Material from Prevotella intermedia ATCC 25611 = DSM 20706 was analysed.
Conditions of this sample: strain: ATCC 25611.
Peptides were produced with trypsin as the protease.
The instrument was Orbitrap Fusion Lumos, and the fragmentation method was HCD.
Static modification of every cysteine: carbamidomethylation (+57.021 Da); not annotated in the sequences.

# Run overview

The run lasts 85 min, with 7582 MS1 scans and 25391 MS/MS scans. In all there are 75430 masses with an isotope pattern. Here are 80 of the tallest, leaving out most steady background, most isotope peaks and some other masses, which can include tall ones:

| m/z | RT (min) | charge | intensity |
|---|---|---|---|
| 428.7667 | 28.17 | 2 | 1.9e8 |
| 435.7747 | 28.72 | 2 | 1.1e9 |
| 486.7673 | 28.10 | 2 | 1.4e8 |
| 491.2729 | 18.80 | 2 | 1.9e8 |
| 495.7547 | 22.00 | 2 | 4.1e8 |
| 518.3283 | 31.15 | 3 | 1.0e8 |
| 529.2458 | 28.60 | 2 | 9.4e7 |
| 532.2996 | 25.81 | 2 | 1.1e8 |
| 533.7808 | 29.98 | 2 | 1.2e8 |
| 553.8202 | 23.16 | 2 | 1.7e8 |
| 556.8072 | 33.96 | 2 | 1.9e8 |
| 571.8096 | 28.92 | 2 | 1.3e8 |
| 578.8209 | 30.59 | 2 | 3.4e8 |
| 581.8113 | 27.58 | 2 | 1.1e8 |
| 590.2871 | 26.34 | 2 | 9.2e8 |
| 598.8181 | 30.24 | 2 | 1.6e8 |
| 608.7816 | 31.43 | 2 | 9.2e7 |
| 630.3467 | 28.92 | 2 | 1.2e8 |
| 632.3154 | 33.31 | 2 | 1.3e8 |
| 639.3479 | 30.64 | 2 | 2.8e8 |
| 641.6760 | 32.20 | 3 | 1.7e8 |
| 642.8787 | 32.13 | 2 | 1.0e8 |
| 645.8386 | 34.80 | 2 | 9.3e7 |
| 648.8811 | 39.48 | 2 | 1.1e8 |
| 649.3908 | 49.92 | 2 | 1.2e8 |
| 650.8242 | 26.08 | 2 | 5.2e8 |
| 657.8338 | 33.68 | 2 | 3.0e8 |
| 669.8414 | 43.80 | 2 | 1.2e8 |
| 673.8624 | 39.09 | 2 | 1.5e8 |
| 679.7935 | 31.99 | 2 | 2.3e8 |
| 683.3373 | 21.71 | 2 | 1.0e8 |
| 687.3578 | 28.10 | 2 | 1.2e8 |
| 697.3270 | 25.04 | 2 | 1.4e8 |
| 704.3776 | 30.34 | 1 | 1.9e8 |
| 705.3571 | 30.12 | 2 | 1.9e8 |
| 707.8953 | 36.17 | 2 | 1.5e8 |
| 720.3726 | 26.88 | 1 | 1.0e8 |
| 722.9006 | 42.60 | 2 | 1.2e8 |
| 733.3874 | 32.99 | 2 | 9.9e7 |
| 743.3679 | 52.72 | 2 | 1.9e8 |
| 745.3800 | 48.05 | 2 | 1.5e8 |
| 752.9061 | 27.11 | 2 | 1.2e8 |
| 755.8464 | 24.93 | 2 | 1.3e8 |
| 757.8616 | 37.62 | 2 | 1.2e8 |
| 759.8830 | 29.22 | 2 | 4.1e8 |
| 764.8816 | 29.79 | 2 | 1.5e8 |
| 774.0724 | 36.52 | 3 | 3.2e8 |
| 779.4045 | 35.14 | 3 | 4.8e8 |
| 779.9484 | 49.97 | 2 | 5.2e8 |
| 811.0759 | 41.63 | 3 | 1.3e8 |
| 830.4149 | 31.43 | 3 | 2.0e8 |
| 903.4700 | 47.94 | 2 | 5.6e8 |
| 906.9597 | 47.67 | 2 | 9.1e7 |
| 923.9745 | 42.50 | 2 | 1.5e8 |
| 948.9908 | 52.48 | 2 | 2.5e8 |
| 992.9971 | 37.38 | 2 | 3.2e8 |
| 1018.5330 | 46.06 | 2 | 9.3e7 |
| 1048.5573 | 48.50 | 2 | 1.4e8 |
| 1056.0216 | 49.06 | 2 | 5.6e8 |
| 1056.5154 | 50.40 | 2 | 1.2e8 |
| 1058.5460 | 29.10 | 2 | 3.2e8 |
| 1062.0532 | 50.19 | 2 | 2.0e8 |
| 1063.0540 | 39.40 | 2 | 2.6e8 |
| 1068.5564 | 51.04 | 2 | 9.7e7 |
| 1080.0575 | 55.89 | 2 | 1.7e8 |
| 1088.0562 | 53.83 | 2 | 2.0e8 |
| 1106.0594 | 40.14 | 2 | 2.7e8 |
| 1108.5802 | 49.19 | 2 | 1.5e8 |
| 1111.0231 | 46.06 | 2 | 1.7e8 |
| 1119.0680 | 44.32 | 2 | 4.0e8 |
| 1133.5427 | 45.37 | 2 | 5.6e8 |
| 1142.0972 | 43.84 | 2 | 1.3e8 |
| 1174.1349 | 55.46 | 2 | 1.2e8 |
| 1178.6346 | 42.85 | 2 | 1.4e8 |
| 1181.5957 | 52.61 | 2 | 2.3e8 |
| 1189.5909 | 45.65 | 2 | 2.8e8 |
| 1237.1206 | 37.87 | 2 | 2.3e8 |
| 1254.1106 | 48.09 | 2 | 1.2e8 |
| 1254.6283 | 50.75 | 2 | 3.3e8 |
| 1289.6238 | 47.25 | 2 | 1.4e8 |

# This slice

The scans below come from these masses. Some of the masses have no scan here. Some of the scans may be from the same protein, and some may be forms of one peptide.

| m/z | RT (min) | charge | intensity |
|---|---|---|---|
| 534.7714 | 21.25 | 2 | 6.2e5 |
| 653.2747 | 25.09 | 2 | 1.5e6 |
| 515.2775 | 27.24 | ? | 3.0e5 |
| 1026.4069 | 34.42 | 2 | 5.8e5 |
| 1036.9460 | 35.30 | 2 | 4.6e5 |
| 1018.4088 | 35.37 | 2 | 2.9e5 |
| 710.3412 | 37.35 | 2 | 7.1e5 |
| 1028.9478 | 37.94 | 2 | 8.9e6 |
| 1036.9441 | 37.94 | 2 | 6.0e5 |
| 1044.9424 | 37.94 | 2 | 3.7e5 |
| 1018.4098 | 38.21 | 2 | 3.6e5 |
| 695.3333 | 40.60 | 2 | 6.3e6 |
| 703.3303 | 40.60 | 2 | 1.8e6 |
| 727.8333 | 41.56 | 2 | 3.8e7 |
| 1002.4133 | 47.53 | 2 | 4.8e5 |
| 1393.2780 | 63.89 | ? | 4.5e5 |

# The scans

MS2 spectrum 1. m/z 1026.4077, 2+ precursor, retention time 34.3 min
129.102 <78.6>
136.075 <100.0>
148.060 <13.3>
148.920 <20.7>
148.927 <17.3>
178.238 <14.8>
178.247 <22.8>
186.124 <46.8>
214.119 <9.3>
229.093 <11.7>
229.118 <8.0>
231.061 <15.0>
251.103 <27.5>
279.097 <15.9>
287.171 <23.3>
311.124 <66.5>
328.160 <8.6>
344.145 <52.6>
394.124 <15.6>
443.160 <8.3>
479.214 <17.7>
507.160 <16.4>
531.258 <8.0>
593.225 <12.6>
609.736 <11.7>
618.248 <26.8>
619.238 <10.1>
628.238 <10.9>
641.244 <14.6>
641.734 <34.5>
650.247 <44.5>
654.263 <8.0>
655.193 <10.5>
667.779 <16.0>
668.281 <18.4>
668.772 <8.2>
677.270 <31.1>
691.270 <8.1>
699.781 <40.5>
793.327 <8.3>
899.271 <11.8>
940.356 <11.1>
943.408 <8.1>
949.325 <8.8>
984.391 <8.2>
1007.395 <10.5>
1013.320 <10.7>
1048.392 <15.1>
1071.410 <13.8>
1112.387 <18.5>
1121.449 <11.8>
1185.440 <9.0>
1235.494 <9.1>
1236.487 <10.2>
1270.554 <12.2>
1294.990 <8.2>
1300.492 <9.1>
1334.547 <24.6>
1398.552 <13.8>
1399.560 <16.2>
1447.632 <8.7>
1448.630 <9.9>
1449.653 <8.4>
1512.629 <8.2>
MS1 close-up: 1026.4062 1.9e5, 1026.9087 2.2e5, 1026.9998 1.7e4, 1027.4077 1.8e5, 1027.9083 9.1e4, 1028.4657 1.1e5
Peptide: TGKPM(+31.99)MDM(+15.99)MNNVIDDYE
Chance of being right: 0.40
Other candidates: TGKPMM(+31.99)DM(+15.99)MNNVIDDYE - 0.40; other - 0.20
From: DUF2461 domain-containing protein (CTI16_08645, A0AAJ3V8Q6)
Assigned peaks under the best match: 136.075 [immonium Y]; 148.060 [y1]; 287.171 [b3]; 311.124 [y2]; 328.160 [internal NNV]; 344.145 [internal IDD]; 394.124 [internal DDY]; 507.160 [internal PM(+31.99)MD]; 593.225 [b10^2]; 641.244 [b11-18^2]; 641.734 [b11-17^2]; 650.247 [b11^2]; 654.263 [y5]; 691.270 [b12-17^2]; 699.781 [b12^2]; 793.327 [b7]; 940.356 [b8]; 1007.395 [b9-64]; 1121.449 [b10-64]; 1185.440 [b10]; 1235.494 [b11-64]; 1236.487 [b11-64 13C]; 1334.547 [b12-64]; 1398.552 [b12]; 1399.560 [b12 13C]; 1447.632 [b13-64]; 1448.630 [b13-64 13C]

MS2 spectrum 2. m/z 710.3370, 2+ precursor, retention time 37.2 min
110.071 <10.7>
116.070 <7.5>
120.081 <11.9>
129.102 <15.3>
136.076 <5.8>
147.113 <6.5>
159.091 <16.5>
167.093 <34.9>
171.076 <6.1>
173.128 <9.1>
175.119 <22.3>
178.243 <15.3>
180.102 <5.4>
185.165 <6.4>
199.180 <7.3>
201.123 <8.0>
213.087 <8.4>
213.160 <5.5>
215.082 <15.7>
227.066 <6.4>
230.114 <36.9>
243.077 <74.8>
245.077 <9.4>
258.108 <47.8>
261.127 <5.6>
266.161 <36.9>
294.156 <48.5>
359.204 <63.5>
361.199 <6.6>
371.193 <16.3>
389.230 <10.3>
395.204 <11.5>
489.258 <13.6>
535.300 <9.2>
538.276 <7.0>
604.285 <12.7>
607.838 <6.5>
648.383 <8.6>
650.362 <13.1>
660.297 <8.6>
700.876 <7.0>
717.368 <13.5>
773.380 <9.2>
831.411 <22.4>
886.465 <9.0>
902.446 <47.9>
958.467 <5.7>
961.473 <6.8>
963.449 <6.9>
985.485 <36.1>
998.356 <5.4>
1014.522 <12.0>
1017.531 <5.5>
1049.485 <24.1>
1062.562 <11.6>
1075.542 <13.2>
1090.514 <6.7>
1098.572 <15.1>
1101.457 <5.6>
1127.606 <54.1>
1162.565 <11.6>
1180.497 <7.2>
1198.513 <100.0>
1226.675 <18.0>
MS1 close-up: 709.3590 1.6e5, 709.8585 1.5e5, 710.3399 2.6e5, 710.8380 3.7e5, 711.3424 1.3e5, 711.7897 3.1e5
Peptide: NE(+14.02)IM(+15.99)ANIDQWR
Chance of being right: 0.90
From: DUF2461 domain-containing protein (CTI16_08645, A0AAJ3V8Q6)
Assigned peaks: 159.091 [immonium W]; 175.119 [y1]; 230.114 [a2]; 258.108 [b2]; 361.199 [y2]; 371.193 [b3]; 489.258 [y3]; 604.285 [y4]; 717.368 [y5]; 831.411 [y6]; 902.446 [y7]; 985.485 [y8-64]; 1049.485 [y8]; 1098.572 [y9-64]; 1162.565 [y9]

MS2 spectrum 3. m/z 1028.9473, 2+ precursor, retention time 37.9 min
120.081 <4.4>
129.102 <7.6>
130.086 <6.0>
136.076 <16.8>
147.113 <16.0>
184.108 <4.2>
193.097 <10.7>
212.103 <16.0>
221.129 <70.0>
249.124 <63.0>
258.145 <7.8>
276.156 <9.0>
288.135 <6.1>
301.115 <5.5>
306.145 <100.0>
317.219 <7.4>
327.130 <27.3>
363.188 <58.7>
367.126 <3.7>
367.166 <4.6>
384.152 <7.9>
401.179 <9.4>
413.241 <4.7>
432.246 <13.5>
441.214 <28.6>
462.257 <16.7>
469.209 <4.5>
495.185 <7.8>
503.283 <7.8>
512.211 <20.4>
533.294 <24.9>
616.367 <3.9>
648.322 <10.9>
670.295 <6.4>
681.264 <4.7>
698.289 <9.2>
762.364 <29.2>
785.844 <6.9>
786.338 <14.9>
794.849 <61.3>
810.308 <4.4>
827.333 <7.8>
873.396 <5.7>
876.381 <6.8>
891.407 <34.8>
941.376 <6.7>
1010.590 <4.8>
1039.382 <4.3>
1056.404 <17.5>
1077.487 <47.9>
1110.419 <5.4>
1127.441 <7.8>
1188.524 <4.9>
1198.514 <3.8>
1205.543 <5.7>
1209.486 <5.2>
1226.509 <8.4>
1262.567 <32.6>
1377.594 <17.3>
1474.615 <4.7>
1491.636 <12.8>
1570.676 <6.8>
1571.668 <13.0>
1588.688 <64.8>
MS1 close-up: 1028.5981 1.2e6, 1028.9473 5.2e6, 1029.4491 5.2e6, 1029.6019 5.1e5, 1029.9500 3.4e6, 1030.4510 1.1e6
Peptide: TFGYPNDGQWENDAVSEK
Chance of being right: 0.99
From: DUF2461 domain-containing protein (CTI16_08645, A0AAJ3V8Q6)
Assigned peaks: 120.081 [immonium F]; 129.102 [y1-18]; 130.086 [y1-17]; 136.076 [immonium Y]; 147.113 [y1]; 184.108 [internal PN-28]; 212.103 [internal PN]; 221.129 [a2]; 249.124 [b2]; 258.145 [y2-18]; 276.156 [y2]; 288.135 [b3-18]; 301.115 [internal DGQ]; 306.145 [b3]; 327.130 [internal PND]; 363.188 [y3]; 384.152 [internal PNDG]; 441.214 [a4]; 462.257 [y4]; 469.209 [b4]; 512.211 [internal PNDGQ]; 533.294 [y5]; 648.322 [y6]; 698.289 [internal PNDGQW]; 762.364 [y7]; 785.844 [y14-18^2]; 786.338 [y14-17^2]; 794.849 [y14^2]; 873.396 [y8-18]; 876.381 [y15^2]; 891.407 [y8]; 1077.487 [y9]; 1188.524 [y10-17]; 1205.543 [y10]; 1262.567 [y11]; 1377.594 [y12]; 1474.615 [y13-17]; 1491.636 [y13]; 1570.676 [y14-18]; 1571.668 [y14-17]; 1588.688 [y14]

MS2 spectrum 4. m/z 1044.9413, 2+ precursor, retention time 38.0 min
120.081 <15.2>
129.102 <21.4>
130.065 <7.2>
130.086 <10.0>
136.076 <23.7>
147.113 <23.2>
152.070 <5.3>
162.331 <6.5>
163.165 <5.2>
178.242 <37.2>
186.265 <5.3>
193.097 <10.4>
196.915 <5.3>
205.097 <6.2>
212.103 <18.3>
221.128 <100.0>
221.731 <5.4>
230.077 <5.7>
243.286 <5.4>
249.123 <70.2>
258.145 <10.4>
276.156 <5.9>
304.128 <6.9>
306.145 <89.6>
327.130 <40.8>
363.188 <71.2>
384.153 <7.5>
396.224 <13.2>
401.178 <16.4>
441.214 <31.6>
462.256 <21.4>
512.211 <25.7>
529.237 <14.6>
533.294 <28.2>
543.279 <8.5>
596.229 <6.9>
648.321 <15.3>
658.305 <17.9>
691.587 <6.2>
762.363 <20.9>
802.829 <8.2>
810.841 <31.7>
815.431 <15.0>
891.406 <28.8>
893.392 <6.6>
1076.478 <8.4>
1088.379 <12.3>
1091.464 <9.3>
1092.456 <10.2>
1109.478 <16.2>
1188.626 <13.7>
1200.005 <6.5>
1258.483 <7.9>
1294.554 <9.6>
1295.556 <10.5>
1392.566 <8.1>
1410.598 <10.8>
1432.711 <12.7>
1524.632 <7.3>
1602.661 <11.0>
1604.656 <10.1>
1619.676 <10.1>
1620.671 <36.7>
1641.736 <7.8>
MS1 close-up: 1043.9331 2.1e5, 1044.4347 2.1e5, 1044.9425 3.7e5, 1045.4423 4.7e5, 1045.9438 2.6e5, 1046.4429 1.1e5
Relative to scan 3, the neutral mass is about 31.99 Da heavier. The peaks in common include scan 3's y1, y2, y3, y4, y5, y6, y7 and y8. Moved by the same mass, divided by the ion's charge: scan 3's y9 to 1109.478, y11 to 1294.554, y14 to 1620.671, y14^2 to 810.841.
Peptide: TFGYPNDGQW(+31.99)ENDAVSEK
Chance of being right: 0.90
From: DUF2461 domain-containing protein (CTI16_08645, A0AAJ3V8Q6)
Assigned peaks: 120.081 [immonium F]; 129.102 [y1-18]; 130.086 [y1-17]; 136.076 [immonium Y]; 147.113 [y1]; 205.097 [internal FG]; 212.103 [internal PN]; 221.128 [a2]; 230.077 [internal ND]; 249.123 [b2]; 258.145 [y2-18]; 276.156 [y2]; 306.145 [b3]; 327.130 [internal PND]; 363.188 [y3]; 384.153 [internal PNDG]; 462.256 [y4]; 512.211 [internal PNDGQ]; 533.294 [y5]; 648.321 [y6]; 762.363 [y7]; 810.841 [y14^2]; 891.406 [y8]; 1091.464 [y9-18]; 1092.456 [y9-17]; 1109.478 [y9]; 1294.554 [y11]; 1295.556 [y11 13C]; 1392.566 [y12-17]; 1602.661 [y14-18]; 1620.671 [y14]

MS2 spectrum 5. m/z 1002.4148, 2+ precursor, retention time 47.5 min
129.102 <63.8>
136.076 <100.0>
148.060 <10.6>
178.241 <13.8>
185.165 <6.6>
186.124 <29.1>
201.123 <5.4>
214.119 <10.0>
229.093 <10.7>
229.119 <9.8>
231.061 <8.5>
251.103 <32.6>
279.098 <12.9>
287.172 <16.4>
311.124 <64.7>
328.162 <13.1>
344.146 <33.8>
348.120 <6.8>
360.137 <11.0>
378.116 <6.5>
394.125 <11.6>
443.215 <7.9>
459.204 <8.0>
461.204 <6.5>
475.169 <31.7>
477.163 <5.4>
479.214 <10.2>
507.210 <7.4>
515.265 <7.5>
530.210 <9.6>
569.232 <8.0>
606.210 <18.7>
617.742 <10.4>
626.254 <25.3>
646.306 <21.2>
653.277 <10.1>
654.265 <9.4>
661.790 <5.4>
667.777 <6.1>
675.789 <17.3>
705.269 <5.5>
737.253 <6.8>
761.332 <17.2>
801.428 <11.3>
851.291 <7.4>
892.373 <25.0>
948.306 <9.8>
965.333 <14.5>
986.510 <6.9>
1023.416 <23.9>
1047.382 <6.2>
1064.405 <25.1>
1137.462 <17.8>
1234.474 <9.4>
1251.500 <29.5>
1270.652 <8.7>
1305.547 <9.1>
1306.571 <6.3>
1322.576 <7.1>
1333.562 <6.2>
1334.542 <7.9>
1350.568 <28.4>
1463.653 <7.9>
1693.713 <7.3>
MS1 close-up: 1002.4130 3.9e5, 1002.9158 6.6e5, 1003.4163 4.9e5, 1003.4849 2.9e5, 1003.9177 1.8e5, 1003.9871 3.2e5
Peptide: TGKPMMDMMNNVIDDYE
Chance of being right: 0.99
From: DUF2461 domain-containing protein (CTI16_08645, A0AAJ3V8Q6)
Assigned peaks: 136.076 [immonium Y]; 148.060 [y1]; 186.124 [internal GK]; 201.123 [internal ID-28]; 214.119 [internal NV]; 229.093 [internal NN]; 229.119 [internal ID]; 231.061 [internal DD]; 251.103 [internal DY-28]; 279.098 [internal DY]; 287.172 [b3]; 311.124 [y2]; 328.162 [internal NNV]; 344.146 [internal IDD]; 378.116 [internal MMD]; 394.125 [internal DDY]; 443.215 [internal VIDD]; 459.204 [internal MNNV]; 475.169 [internal PMMD]; 507.210 [internal IDDY]; 515.265 [b5]; 569.232 [b10^2]; 606.210 [internal PMMDM]; 617.742 [b11-17^2]; 626.254 [b11^2]; 646.306 [b6]; 654.265 [y5]; 675.789 [b12^2]; 737.253 [internal PMMDMM]; 761.332 [b7]; 892.373 [b8]; 1023.416 [b9]; 1137.462 [b10]; 1234.474 [b11-17]; 1251.500 [b11]; 1322.576 [a12]; 1350.568 [b12]; 1463.653 [b13]; 1693.713 [b15]

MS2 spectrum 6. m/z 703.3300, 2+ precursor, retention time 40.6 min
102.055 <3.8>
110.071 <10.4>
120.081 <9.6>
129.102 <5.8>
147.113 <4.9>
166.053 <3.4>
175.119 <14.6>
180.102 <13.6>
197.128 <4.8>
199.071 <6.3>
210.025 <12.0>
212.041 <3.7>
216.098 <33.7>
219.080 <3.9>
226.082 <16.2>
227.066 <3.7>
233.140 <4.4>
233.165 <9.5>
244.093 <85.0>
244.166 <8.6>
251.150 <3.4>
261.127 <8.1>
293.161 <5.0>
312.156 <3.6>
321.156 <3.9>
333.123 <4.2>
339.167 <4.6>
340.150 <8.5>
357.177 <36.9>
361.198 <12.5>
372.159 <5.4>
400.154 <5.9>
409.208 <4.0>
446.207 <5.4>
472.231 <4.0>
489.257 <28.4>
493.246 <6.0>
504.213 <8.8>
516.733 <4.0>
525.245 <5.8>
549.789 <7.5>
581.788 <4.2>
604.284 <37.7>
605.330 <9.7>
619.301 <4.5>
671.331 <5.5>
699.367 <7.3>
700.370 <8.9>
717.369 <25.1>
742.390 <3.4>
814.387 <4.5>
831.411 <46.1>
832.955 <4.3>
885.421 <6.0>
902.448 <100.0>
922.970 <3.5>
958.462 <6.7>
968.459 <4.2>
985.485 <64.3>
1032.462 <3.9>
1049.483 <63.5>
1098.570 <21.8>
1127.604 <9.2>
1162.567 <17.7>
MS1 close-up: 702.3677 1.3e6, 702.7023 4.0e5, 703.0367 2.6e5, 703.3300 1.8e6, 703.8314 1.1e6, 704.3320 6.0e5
Against scan 2, this peptide measures about 14.01 Da lighter. The peaks in common include that scan's y2, y3, y4, y5, y6, y7, y8 and y9. Moved by the same mass: that scan's b2 to 244.093, b3 to 357.177.
Peptide: NEIM(+15.99)ANIDQWR
Chance of being right: 0.99
From: DUF2461 domain-containing protein (CTI16_08645, A0AAJ3V8Q6)
Assigned peaks: 102.055 [immonium E]; 175.119 [y1]; 216.098 [a2]; 219.080 [internal M(+15.99)A]; 226.082 [b2-18]; 227.066 [b2-17]; 244.093 [b2]; 261.127 [internal IM(+15.99)]; 333.123 [internal M(+15.99)AN]; 339.167 [b3-18]; 340.150 [b3-17]; 357.177 [b3]; 361.198 [y2]; 446.207 [internal IM(+15.99)AN]; 472.231 [y3-17]; 489.257 [y3]; 493.246 [y8-64^2]; 504.213 [b4]; 516.733 [y8-17^2]; 525.245 [y8^2]; 549.789 [y9-64^2]; 581.788 [y9^2]; 604.284 [y4]; 671.331 [parent-64^2]; 717.369 [y5]; 814.387 [y6-17]; 831.411 [y6]; 885.421 [y7-17]; 902.448 [y7]; 985.485 [y8-64]; 1032.462 [y8-17]; 1049.483 [y8]; 1098.570 [y9-64]; 1162.567 [y9]

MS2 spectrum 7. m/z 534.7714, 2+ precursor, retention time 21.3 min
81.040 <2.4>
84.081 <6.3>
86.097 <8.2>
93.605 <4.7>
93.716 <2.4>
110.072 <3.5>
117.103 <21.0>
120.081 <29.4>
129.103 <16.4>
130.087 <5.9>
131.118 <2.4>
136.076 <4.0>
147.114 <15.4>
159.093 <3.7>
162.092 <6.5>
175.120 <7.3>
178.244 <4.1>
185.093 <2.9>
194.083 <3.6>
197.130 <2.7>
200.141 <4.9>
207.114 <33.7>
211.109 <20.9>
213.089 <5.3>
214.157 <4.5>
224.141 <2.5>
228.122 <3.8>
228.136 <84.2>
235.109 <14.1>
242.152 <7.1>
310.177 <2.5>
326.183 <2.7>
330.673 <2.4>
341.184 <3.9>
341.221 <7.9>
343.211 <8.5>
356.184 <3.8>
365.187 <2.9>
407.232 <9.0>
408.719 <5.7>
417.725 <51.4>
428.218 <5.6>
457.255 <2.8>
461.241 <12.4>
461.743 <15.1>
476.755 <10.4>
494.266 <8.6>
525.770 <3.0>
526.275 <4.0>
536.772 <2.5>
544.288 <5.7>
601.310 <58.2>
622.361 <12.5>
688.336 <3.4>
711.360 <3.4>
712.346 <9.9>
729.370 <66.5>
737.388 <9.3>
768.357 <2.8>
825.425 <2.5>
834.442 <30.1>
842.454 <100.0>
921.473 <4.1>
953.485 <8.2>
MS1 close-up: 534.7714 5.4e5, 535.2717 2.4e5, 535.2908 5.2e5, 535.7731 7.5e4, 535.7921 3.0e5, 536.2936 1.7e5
Peptide: FSPDKSPYK
Chance of being right: 0.99
From: DUF2461 domain-containing protein (CTI16_08645, A0AAJ3V8Q6)
Assigned peaks: 84.081 [immonium K-17]; 120.081 [immonium F]; 129.103 [y1-18]; 130.087 [y1-17]; 136.076 [immonium Y]; 147.114 [y1]; 207.114 [a2]; 235.109 [b2]; 310.177 [y2]; 341.184 [internal PDK]; 407.232 [y3]; 408.719 [y7-18^2]; 417.725 [y7^2]; 428.218 [internal SPDK]; 461.241 [y8^2]; 494.266 [y4]; 525.770 [parent-18^2]; 622.361 [y5]; 688.336 [internal PDKSPY]; 737.388 [y6]; 834.442 [y7]; 921.473 [y8]

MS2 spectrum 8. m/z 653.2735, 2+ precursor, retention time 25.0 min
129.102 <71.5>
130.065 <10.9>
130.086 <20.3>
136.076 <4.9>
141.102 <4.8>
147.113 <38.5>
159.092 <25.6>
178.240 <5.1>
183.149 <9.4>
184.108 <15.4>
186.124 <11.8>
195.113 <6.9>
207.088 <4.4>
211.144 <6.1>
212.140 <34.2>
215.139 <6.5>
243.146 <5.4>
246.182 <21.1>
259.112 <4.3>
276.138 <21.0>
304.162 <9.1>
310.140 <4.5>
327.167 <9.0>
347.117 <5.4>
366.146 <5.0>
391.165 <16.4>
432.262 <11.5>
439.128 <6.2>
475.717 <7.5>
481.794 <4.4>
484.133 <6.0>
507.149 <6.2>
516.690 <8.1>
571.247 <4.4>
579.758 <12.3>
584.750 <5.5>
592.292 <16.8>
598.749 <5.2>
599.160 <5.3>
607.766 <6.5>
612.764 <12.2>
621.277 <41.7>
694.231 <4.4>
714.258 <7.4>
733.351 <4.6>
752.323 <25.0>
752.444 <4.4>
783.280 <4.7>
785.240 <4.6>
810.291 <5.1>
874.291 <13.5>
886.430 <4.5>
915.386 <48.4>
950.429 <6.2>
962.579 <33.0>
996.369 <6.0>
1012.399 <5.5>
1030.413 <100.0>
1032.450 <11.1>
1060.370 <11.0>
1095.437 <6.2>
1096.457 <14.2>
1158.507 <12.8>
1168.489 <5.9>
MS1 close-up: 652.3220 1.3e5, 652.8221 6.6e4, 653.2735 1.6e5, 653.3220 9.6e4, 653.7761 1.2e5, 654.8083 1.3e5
Peptide: M(+15.99)KDYCCWVK
Chance of being right: 0.99
From: DUF2461 domain-containing protein (CTI16_08645, A0AAJ3V8Q6)
Assigned peaks: 129.102 [y1-18]; 130.086 [y1-17]; 136.076 [immonium Y]; 147.113 [y1]; 159.092 [immonium W]; 212.140 [b2-64]; 246.182 [y2]; 259.112 [b2-17]; 276.138 [b2]; 327.167 [b3-64]; 347.117 [internal CW]; 391.165 [b3]; 432.262 [y3]; 439.128 [internal DYC]; 484.133 [internal YCC]; 507.149 [internal CCW]; 571.247 [y8-17^2]; 579.758 [y8^2]; 592.292 [y4]; 599.160 [internal DYCC]; 621.277 [parent-64^2]; 714.258 [b5]; 752.323 [y5]; 810.291 [b6-64]; 874.291 [b6]; 915.386 [y6]; 996.369 [b7-64]; 1012.399 [y7-18]; 1030.413 [y7]; 1060.370 [b7]; 1095.437 [b8-64]; 1158.507 [y8]

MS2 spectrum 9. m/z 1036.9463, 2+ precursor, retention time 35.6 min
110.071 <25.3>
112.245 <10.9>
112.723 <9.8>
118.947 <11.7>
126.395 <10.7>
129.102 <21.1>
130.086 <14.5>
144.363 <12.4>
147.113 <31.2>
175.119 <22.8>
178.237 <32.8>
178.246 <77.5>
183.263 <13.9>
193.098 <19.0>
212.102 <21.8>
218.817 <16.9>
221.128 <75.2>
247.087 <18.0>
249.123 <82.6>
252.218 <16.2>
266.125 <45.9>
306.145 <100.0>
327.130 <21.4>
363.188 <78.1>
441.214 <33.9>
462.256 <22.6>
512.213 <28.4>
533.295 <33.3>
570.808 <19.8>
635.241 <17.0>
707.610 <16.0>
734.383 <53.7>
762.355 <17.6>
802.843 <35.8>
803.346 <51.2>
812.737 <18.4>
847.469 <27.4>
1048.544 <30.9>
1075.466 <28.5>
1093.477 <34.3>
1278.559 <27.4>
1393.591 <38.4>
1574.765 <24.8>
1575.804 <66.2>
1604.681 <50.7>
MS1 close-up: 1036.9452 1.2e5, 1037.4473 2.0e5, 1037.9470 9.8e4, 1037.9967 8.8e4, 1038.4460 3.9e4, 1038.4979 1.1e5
Compared with scan 3, the neutral mass is about 16.00 Da heavier. Recurring here: that scan's b2, b3, y1, y3, y4, y5 and y7. Shifted by that mass, divided by the ion's charge: that scan's y9 to 1093.477, y11 to 1278.559, y12 to 1393.591, y14 to 1604.681, y14^2 to 802.843.
Peptide: TFGYPNDGQW(+15.99)ENDAVSEK
Chance of being right: 0.75
Other candidates: other - 0.25
From: DUF2461 domain-containing protein (CTI16_08645, A0AAJ3V8Q6), if the peptide is right
Assigned peaks: 129.102 [y1-18]; 130.086 [y1-17]; 147.113 [y1]; 212.102 [internal PN]; 221.128 [a2]; 249.123 [b2]; 306.145 [b3]; 327.130 [internal PND]; 363.188 [y3]; 462.256 [y4]; 512.213 [internal PNDGQ]; 533.295 [y5]; 762.355 [y7]; 802.843 [y14^2]; 803.346 [y14^2 13C]; 1075.466 [y9-18]; 1093.477 [y9]; 1278.559 [y11]; 1393.591 [y12]; 1604.681 [y14]

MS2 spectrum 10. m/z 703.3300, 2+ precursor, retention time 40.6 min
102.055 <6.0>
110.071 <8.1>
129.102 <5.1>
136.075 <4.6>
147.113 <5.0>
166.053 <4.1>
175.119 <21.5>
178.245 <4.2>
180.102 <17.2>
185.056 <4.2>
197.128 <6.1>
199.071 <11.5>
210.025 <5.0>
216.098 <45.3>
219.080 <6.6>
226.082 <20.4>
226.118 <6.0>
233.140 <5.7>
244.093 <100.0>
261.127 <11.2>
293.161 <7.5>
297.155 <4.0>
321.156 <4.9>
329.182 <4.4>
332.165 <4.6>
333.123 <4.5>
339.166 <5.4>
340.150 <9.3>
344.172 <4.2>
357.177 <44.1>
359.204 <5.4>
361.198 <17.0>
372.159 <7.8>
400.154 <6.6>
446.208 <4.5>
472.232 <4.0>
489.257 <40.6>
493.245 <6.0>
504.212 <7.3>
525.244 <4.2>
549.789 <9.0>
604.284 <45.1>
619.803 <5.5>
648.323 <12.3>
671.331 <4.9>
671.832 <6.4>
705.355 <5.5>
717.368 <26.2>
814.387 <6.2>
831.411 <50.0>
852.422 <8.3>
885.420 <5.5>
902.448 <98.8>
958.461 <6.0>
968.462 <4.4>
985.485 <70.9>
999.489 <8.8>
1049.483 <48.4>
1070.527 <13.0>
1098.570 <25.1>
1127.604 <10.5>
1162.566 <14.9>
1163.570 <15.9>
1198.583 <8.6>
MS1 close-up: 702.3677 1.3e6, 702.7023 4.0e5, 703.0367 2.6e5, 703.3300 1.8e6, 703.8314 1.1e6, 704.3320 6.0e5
Same precursor as scan 6 and at about the same time. Shared peaks include that scan's y3, y4, y5, y6, y7, y8, y8^2 and y9.
Peptide: NEIM(+15.99)ANIDQWR
Chance of being right: 0.99
From: DUF2461 domain-containing protein (CTI16_08645, A0AAJ3V8Q6)
Assigned peaks: 102.055 [immonium E]; 175.119 [y1]; 216.098 [a2]; 219.080 [internal M(+15.99)A]; 226.082 [b2-18]; 244.093 [b2]; 261.127 [internal IM(+15.99)]; 329.182 [a3]; 332.165 [internal IM(+15.99)A]; 333.123 [internal M(+15.99)AN]; 339.166 [b3-18]; 340.150 [b3-17]; 344.172 [y2-17]; 357.177 [b3]; 361.198 [y2]; 446.208 [internal IM(+15.99)AN]; 472.232 [y3-17]; 489.257 [y3]; 493.245 [y8-64^2]; 504.212 [b4]; 525.244 [y8^2]; 604.284 [y4]; 671.331 [parent-64^2]; 671.832 [parent-64^2 13C]; 717.368 [y5]; 814.387 [y6-17]; 831.411 [y6]; 885.420 [y7-17]; 902.448 [y7]; 985.485 [y8-64]; 1049.483 [y8]; 1098.570 [y9-64]; 1162.566 [y9]; 1163.570 [y9 13C]

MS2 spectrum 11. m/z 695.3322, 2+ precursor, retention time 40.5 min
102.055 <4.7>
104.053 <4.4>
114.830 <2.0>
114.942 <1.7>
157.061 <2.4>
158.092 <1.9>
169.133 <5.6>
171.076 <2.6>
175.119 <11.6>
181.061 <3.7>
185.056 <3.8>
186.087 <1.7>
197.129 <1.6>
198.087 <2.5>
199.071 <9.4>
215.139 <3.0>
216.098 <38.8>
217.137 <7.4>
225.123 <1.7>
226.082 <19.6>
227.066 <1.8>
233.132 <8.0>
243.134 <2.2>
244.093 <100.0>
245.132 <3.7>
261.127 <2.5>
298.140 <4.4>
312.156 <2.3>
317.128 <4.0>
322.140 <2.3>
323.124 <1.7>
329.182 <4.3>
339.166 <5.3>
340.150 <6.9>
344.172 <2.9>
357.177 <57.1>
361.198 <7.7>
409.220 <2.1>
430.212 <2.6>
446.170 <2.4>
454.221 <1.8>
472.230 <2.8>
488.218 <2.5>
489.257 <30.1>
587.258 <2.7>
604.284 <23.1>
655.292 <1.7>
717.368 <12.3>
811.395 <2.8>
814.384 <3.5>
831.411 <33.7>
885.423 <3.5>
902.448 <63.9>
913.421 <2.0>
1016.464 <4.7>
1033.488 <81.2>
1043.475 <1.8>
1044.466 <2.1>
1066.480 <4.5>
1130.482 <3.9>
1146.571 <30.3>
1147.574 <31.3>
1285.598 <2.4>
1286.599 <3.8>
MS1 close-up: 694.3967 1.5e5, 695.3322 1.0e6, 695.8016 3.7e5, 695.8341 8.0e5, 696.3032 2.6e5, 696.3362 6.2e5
Relative to scan 6, this peptide measures about 16.00 Da lighter. Shared peaks include scan 6's b3, y1, y2, y3, y4, y5, y6 and y7. Shifted by that mass: that scan's b4 to 488.218, y8 to 1033.488, y9 to 1146.571.
Peptide: NEIMANIDQWR
Chance of being right: 0.99
From: DUF2461 domain-containing protein (CTI16_08645, A0AAJ3V8Q6)
Assigned peaks: 102.055 [immonium E]; 104.053 [immonium M]; 158.092 [y1-17]; 175.119 [y1]; 186.087 [internal AN]; 215.139 [internal EI-28]; 216.098 [a2]; 217.137 [internal IM-28]; 225.123 [internal EI-18]; 226.082 [b2-18]; 227.066 [b2-17]; 243.134 [internal EI]; 244.093 [b2]; 245.132 [internal IM]; 317.128 [internal MAN]; 329.182 [a3]; 339.166 [b3-18]; 340.150 [b3-17]; 344.172 [y2-17]; 357.177 [b3]; 361.198 [y2]; 430.212 [internal IMAN]; 472.230 [y3-17]; 488.218 [b4]; 489.257 [y3]; 587.258 [y4-17]; 604.284 [y4]; 655.292 [b6-18]; 717.368 [y5]; 814.384 [y6-17]; 831.411 [y6]; 885.423 [y7-17]; 902.448 [y7]; 1016.464 [y8-17]; 1033.488 [y8]; 1146.571 [y9]; 1147.574 [y9 13C]

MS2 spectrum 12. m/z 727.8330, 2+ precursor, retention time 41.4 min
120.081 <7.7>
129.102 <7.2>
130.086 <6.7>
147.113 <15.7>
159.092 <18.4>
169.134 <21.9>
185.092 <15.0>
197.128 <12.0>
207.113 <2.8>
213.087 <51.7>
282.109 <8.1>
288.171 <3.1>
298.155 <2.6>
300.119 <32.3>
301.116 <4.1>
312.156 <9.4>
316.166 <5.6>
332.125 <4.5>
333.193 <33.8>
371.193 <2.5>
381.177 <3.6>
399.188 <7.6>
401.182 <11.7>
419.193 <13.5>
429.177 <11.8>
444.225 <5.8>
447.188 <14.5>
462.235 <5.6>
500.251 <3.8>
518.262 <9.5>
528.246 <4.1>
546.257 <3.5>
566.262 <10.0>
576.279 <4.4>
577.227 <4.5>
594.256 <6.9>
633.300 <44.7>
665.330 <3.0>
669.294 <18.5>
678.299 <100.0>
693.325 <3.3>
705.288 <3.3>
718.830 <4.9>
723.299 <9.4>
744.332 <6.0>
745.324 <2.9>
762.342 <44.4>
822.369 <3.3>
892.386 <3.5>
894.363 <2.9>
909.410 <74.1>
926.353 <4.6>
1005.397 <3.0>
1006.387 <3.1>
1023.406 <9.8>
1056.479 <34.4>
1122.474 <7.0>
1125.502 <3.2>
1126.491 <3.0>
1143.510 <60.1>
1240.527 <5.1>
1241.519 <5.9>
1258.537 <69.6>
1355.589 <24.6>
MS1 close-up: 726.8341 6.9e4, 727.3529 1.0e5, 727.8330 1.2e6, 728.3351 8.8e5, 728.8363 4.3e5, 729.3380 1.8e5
Peptide: VPDSFFEGNEWK
Chance of being right: 0.99
From: DUF2461 domain-containing protein (CTI16_08645, A0AAJ3V8Q6)
Assigned peaks: 120.081 [immonium F]; 129.102 [y1-18]; 130.086 [y1-17]; 147.113 [y1]; 159.092 [immonium W]; 169.134 [a2]; 185.092 [internal PD-28]; 197.128 [b2]; 213.087 [internal PD]; 282.109 [internal PDS-18]; 300.119 [internal PDS]; 301.116 [internal EGN]; 312.156 [b3]; 316.166 [y2-17]; 333.193 [y2]; 371.193 [a4]; 381.177 [b4-18]; 399.188 [b4]; 444.225 [y3-18]; 447.188 [internal PDSF]; 462.235 [y3]; 518.262 [a5]; 528.246 [b5-18]; 546.257 [b5]; 576.279 [y4]; 594.256 [internal PDSFF]; 633.300 [y5]; 665.330 [a6]; 669.294 [y11-18^2]; 678.299 [y11^2]; 693.325 [b6]; 718.830 [parent-18^2]; 723.299 [internal PDSFFE]; 744.332 [y6-18]; 762.342 [y6]; 822.369 [b7]; 892.386 [y7-17]; 909.410 [y7]; 1056.479 [y8]; 1122.474 [b10]; 1125.502 [y9-18]; 1126.491 [y9-17]; 1143.510 [y9]; 1240.527 [y10-18]; 1241.519 [y10-17]; 1258.537 [y10]; 1355.589 [y11]

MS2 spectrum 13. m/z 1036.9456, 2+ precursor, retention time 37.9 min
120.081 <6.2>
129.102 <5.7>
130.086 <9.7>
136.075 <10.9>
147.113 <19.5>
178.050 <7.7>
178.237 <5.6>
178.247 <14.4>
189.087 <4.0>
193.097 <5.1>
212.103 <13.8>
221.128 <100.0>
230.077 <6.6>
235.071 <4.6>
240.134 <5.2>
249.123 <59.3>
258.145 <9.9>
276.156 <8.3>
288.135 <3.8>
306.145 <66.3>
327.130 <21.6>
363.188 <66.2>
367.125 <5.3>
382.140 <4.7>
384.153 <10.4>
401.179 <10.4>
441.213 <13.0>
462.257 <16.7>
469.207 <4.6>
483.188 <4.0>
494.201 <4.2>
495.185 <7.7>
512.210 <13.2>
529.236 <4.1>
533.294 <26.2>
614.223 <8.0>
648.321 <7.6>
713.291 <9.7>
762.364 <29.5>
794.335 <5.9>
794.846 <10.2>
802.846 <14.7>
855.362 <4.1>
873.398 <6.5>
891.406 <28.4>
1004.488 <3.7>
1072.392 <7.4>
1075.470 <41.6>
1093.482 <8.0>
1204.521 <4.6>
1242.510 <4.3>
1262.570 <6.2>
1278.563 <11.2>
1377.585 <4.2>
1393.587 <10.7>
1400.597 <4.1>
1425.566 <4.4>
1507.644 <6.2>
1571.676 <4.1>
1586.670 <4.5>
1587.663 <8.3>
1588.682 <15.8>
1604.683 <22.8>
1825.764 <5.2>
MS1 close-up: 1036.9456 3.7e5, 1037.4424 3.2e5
Against scan 3, this peptide measures about 16.00 Da heavier. Recurring here: scan 3's y1, y2, y3, y4, y5, y6, y7 and y8. Moved by the same mass: scan 3's y9 to 1093.482, y11 to 1278.563, y12 to 1393.587, y13 to 1507.644, y14 to 1604.683.
Peptide: TFGYPNDGQW(+15.99)ENDAVSEK
Chance of being right: 0.90
From: DUF2461 domain-containing protein (CTI16_08645, A0AAJ3V8Q6)
Assigned peaks: 120.081 [immonium F]; 129.102 [y1-18]; 130.086 [y1-17]; 136.075 [immonium Y]; 147.113 [y1]; 212.103 [internal PN]; 221.128 [a2]; 230.077 [internal ND]; 249.123 [b2]; 258.145 [y2-18]; 276.156 [y2]; 288.135 [b3-18]; 306.145 [b3]; 327.130 [internal PND]; 363.188 [y3]; 384.153 [internal PNDG]; 441.213 [a4]; 462.257 [y4]; 469.207 [b4]; 512.210 [internal PNDGQ]; 533.294 [y5]; 648.321 [y6]; 762.364 [y7]; 794.335 [y14-17^2]; 802.846 [y14^2]; 873.398 [y8-18]; 891.406 [y8]; 1075.470 [y9-18]; 1093.482 [y9]; 1204.521 [y10-17]; 1278.563 [y11]; 1393.587 [y12]; 1425.566 [b12]; 1507.644 [y13]; 1586.670 [y14-18]; 1587.663 [y14-17]; 1604.683 [y14]

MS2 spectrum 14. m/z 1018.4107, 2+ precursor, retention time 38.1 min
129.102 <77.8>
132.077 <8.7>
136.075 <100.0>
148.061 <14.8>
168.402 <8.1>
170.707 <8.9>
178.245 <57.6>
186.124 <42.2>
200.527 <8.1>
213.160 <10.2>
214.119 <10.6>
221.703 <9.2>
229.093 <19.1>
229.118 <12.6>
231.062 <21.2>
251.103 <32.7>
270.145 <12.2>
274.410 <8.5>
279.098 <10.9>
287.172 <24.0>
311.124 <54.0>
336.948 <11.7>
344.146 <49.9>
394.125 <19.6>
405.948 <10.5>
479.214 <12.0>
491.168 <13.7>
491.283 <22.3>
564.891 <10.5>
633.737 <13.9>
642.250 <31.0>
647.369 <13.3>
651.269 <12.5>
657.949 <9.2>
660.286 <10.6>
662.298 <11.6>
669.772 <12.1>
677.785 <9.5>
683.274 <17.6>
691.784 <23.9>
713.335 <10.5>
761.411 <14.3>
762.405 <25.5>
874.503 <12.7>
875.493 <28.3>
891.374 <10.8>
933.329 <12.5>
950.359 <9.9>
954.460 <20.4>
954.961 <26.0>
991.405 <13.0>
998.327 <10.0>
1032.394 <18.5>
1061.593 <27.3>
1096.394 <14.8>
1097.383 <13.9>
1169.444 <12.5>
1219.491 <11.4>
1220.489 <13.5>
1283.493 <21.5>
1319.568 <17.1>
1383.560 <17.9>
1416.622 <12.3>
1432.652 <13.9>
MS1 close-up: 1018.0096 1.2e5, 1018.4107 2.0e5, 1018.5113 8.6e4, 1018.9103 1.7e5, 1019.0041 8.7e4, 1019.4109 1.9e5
Peptide: TGKPMM(+15.99)DM(+15.99)MNNVIDDYE
Chance of being right: 0.30
Other candidates: TGKPM(+15.99)MDM(+15.99)MNNVIDDYE - 0.20; TGKPMM(+15.99)DMM(+15.99)NNVIDDYE - 0.20; TGKPM(+15.99)MDMM(+15.99)NNVIDDYE - 0.10; other - 0.20
From: DUF2461 domain-containing protein (CTI16_08645, A0AAJ3V8Q6)
Assigned peaks under the best match: 136.075 [immonium Y]; 148.061 [y1]; 270.145 [b3-17]; 287.172 [b3]; 311.124 [y2]; 344.146 [internal IDD]; 394.125 [internal DDY]; 633.737 [b11-17^2]; 642.250 [b11^2]; 662.298 [b6]; 683.274 [b12-17^2]; 691.784 [b12^2]; 713.335 [b7-64]; 991.405 [b9-64]; 1169.444 [b10]; 1219.491 [b11-64]; 1220.489 [b11-64 13C]; 1283.493 [b11]
Looks chimeric with: VTSANCNDLSVINGVSGTVK, 2+, precursor 1018.01. Ions: 491.283 [y5]; 647.369 [y7]; 761.411 [y8]; 874.503 [y9]

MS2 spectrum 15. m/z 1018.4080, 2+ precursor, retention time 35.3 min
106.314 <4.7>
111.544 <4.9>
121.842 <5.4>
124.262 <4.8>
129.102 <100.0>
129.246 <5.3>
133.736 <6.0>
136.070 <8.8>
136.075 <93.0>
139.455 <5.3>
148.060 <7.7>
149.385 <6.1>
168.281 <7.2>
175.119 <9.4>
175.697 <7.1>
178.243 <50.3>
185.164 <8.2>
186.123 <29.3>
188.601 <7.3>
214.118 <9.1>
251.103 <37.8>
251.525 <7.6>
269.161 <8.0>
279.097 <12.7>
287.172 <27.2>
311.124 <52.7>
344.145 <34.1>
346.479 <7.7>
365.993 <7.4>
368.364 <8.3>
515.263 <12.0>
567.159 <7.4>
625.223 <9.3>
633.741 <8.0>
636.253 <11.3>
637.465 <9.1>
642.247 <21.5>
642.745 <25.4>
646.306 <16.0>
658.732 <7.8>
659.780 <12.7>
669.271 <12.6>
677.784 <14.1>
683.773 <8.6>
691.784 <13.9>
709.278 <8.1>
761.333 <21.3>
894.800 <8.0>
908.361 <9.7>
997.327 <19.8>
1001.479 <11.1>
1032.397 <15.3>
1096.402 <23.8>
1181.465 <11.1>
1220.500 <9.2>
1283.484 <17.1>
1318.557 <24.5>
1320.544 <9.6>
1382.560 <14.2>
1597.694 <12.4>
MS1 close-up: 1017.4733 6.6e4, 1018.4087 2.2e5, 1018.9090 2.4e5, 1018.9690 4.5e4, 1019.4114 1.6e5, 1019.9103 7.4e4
Relative to scan 5, the neutral mass is about 31.99 Da heavier. Shared peaks include scan 5's b3, b5, b6, b7, y1 and y2. Shifted by that mass, divided by the ion's charge: scan 5's b11 to 1283.484, b11^2 to 642.247, b12 to 1382.560, b12^2 to 691.784.
Peptide: TGKPMMDM(+15.99)M(+15.99)NNVIDDYE
Chance of being right: 0.99
From: DUF2461 domain-containing protein (CTI16_08645, A0AAJ3V8Q6)
Assigned peaks: 136.075 [immonium Y]; 148.060 [y1]; 269.161 [b3-18]; 287.172 [b3]; 311.124 [y2]; 344.145 [internal IDD]; 515.263 [b5]; 633.741 [b11-17^2]; 636.253 [y5-18]; 642.247 [b11^2]; 642.745 [b11^2 13C]; 646.306 [b6]; 691.784 [b12^2]; 761.333 [b7]; 908.361 [b8]; 1283.484 [b11]; 1318.557 [b12-64]; 1382.560 [b12]

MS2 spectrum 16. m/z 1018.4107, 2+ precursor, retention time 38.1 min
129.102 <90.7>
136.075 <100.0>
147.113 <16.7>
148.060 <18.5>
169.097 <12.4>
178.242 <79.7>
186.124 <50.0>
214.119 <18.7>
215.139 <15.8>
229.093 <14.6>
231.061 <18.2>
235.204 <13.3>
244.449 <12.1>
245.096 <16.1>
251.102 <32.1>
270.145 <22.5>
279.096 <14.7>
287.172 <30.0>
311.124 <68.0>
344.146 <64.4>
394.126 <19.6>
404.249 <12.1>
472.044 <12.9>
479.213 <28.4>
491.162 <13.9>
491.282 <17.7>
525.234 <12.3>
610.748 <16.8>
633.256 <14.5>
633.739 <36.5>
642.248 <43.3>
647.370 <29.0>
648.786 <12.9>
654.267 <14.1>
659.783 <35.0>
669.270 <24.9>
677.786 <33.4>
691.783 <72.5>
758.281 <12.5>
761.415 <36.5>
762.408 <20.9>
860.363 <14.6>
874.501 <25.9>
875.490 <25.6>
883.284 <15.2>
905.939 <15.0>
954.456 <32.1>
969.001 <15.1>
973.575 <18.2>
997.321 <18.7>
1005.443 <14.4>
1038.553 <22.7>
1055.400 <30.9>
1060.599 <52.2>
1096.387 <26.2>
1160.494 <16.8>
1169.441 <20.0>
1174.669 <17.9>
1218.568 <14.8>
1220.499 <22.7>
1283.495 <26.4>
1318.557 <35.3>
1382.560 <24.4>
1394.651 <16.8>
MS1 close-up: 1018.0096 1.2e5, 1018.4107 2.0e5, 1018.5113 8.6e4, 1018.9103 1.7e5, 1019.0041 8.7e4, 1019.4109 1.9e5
Peptide: TGKPMM(+15.99)DM(+15.99)MNNVIDDYE
Chance of being right: 0.25
Other candidates: TGKPM(+15.99)MDM(+15.99)MNNVIDDYE - 0.15; TGKPMM(+15.99)DMM(+15.99)NNVIDDYE - 0.15; TGKPM(+15.99)M(+15.99)DMMNNVIDDYE - 0.10; other - 0.35
From: DUF2461 domain-containing protein (CTI16_08645, A0AAJ3V8Q6), if the peptide is right
Assigned peaks under the best match: 136.075 [immonium Y]; 148.060 [y1]; 270.145 [b3-17]; 287.172 [b3]; 311.124 [y2]; 344.146 [internal IDD]; 394.126 [internal DDY]; 491.162 [internal PMM(+15.99)D]; 633.739 [b11-17^2]; 642.248 [b11^2]; 654.267 [y5]; 691.783 [b12^2]; 860.363 [b8-64]; 1055.400 [b9]; 1169.441 [b10]; 1283.495 [b11]; 1318.557 [b12-64]; 1382.560 [b12]
Looks chimeric with: VTSANCNDLSVINGVSGTVK, 2+, precursor 1018.01. Ions: 147.113 [y1]; 404.249 [y4]; 491.282 [y5]; 647.370 [y7]; 761.415 [y8]; 874.501 [y9]; 1060.599 [y11]

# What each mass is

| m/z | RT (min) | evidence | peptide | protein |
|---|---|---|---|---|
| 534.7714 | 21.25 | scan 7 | FSPDKSPYK | DUF2461 domain-containing protein (A0AAJ3V8Q6) |
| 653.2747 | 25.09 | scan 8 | M(+15.99)KDYCCWVK | DUF2461 domain-containing protein (A0AAJ3V8Q6) |
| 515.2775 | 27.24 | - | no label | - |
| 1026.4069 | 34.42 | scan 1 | TGKPM(+31.99)MDM(+15.99)MNNVIDDYE (site uncertain) | DUF2461 domain-containing protein (A0AAJ3V8Q6) |
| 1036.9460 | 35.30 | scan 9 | TFGYPNDGQW(+15.99)ENDAVSEK (uncertain) | DUF2461 domain-containing protein (A0AAJ3V8Q6), if the peptide is right |
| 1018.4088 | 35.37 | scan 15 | TGKPMMDM(+15.99)M(+15.99)NNVIDDYE | DUF2461 domain-containing protein (A0AAJ3V8Q6) |
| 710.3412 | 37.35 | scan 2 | NE(+14.02)IM(+15.99)ANIDQWR | DUF2461 domain-containing protein (A0AAJ3V8Q6) |
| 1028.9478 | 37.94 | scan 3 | TFGYPNDGQWENDAVSEK | DUF2461 domain-containing protein (A0AAJ3V8Q6) |
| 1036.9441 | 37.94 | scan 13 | TFGYPNDGQW(+15.99)ENDAVSEK | DUF2461 domain-containing protein (A0AAJ3V8Q6) |
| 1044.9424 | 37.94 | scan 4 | TFGYPNDGQW(+31.99)ENDAVSEK | DUF2461 domain-containing protein (A0AAJ3V8Q6) |
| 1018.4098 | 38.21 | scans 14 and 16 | TGKPMM(+15.99)DM(+15.99)MNNVIDDYE (site uncertain) | DUF2461 domain-containing protein (A0AAJ3V8Q6) |
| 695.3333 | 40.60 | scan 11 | NEIMANIDQWR | DUF2461 domain-containing protein (A0AAJ3V8Q6) |
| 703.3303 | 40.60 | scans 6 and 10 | NEIM(+15.99)ANIDQWR | DUF2461 domain-containing protein (A0AAJ3V8Q6) |
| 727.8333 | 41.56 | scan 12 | VPDSFFEGNEWK | DUF2461 domain-containing protein (A0AAJ3V8Q6) |
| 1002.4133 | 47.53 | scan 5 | TGKPMMDMMNNVIDDYE | DUF2461 domain-containing protein (A0AAJ3V8Q6) |
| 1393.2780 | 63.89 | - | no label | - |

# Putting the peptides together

- Scans 1, 2, 3, 4, 5, 6, 7, 8, 10, 11, 12, 13, 14 and 15: 6 peptides of DUF2461 domain-containing protein (CTI16_08645, A0AAJ3V8Q6). These scans cover residues 72-80, 127-137, 148-165, 191-211 and 220-236 of its 236 residues. Scans 9 and 16 may belong here too.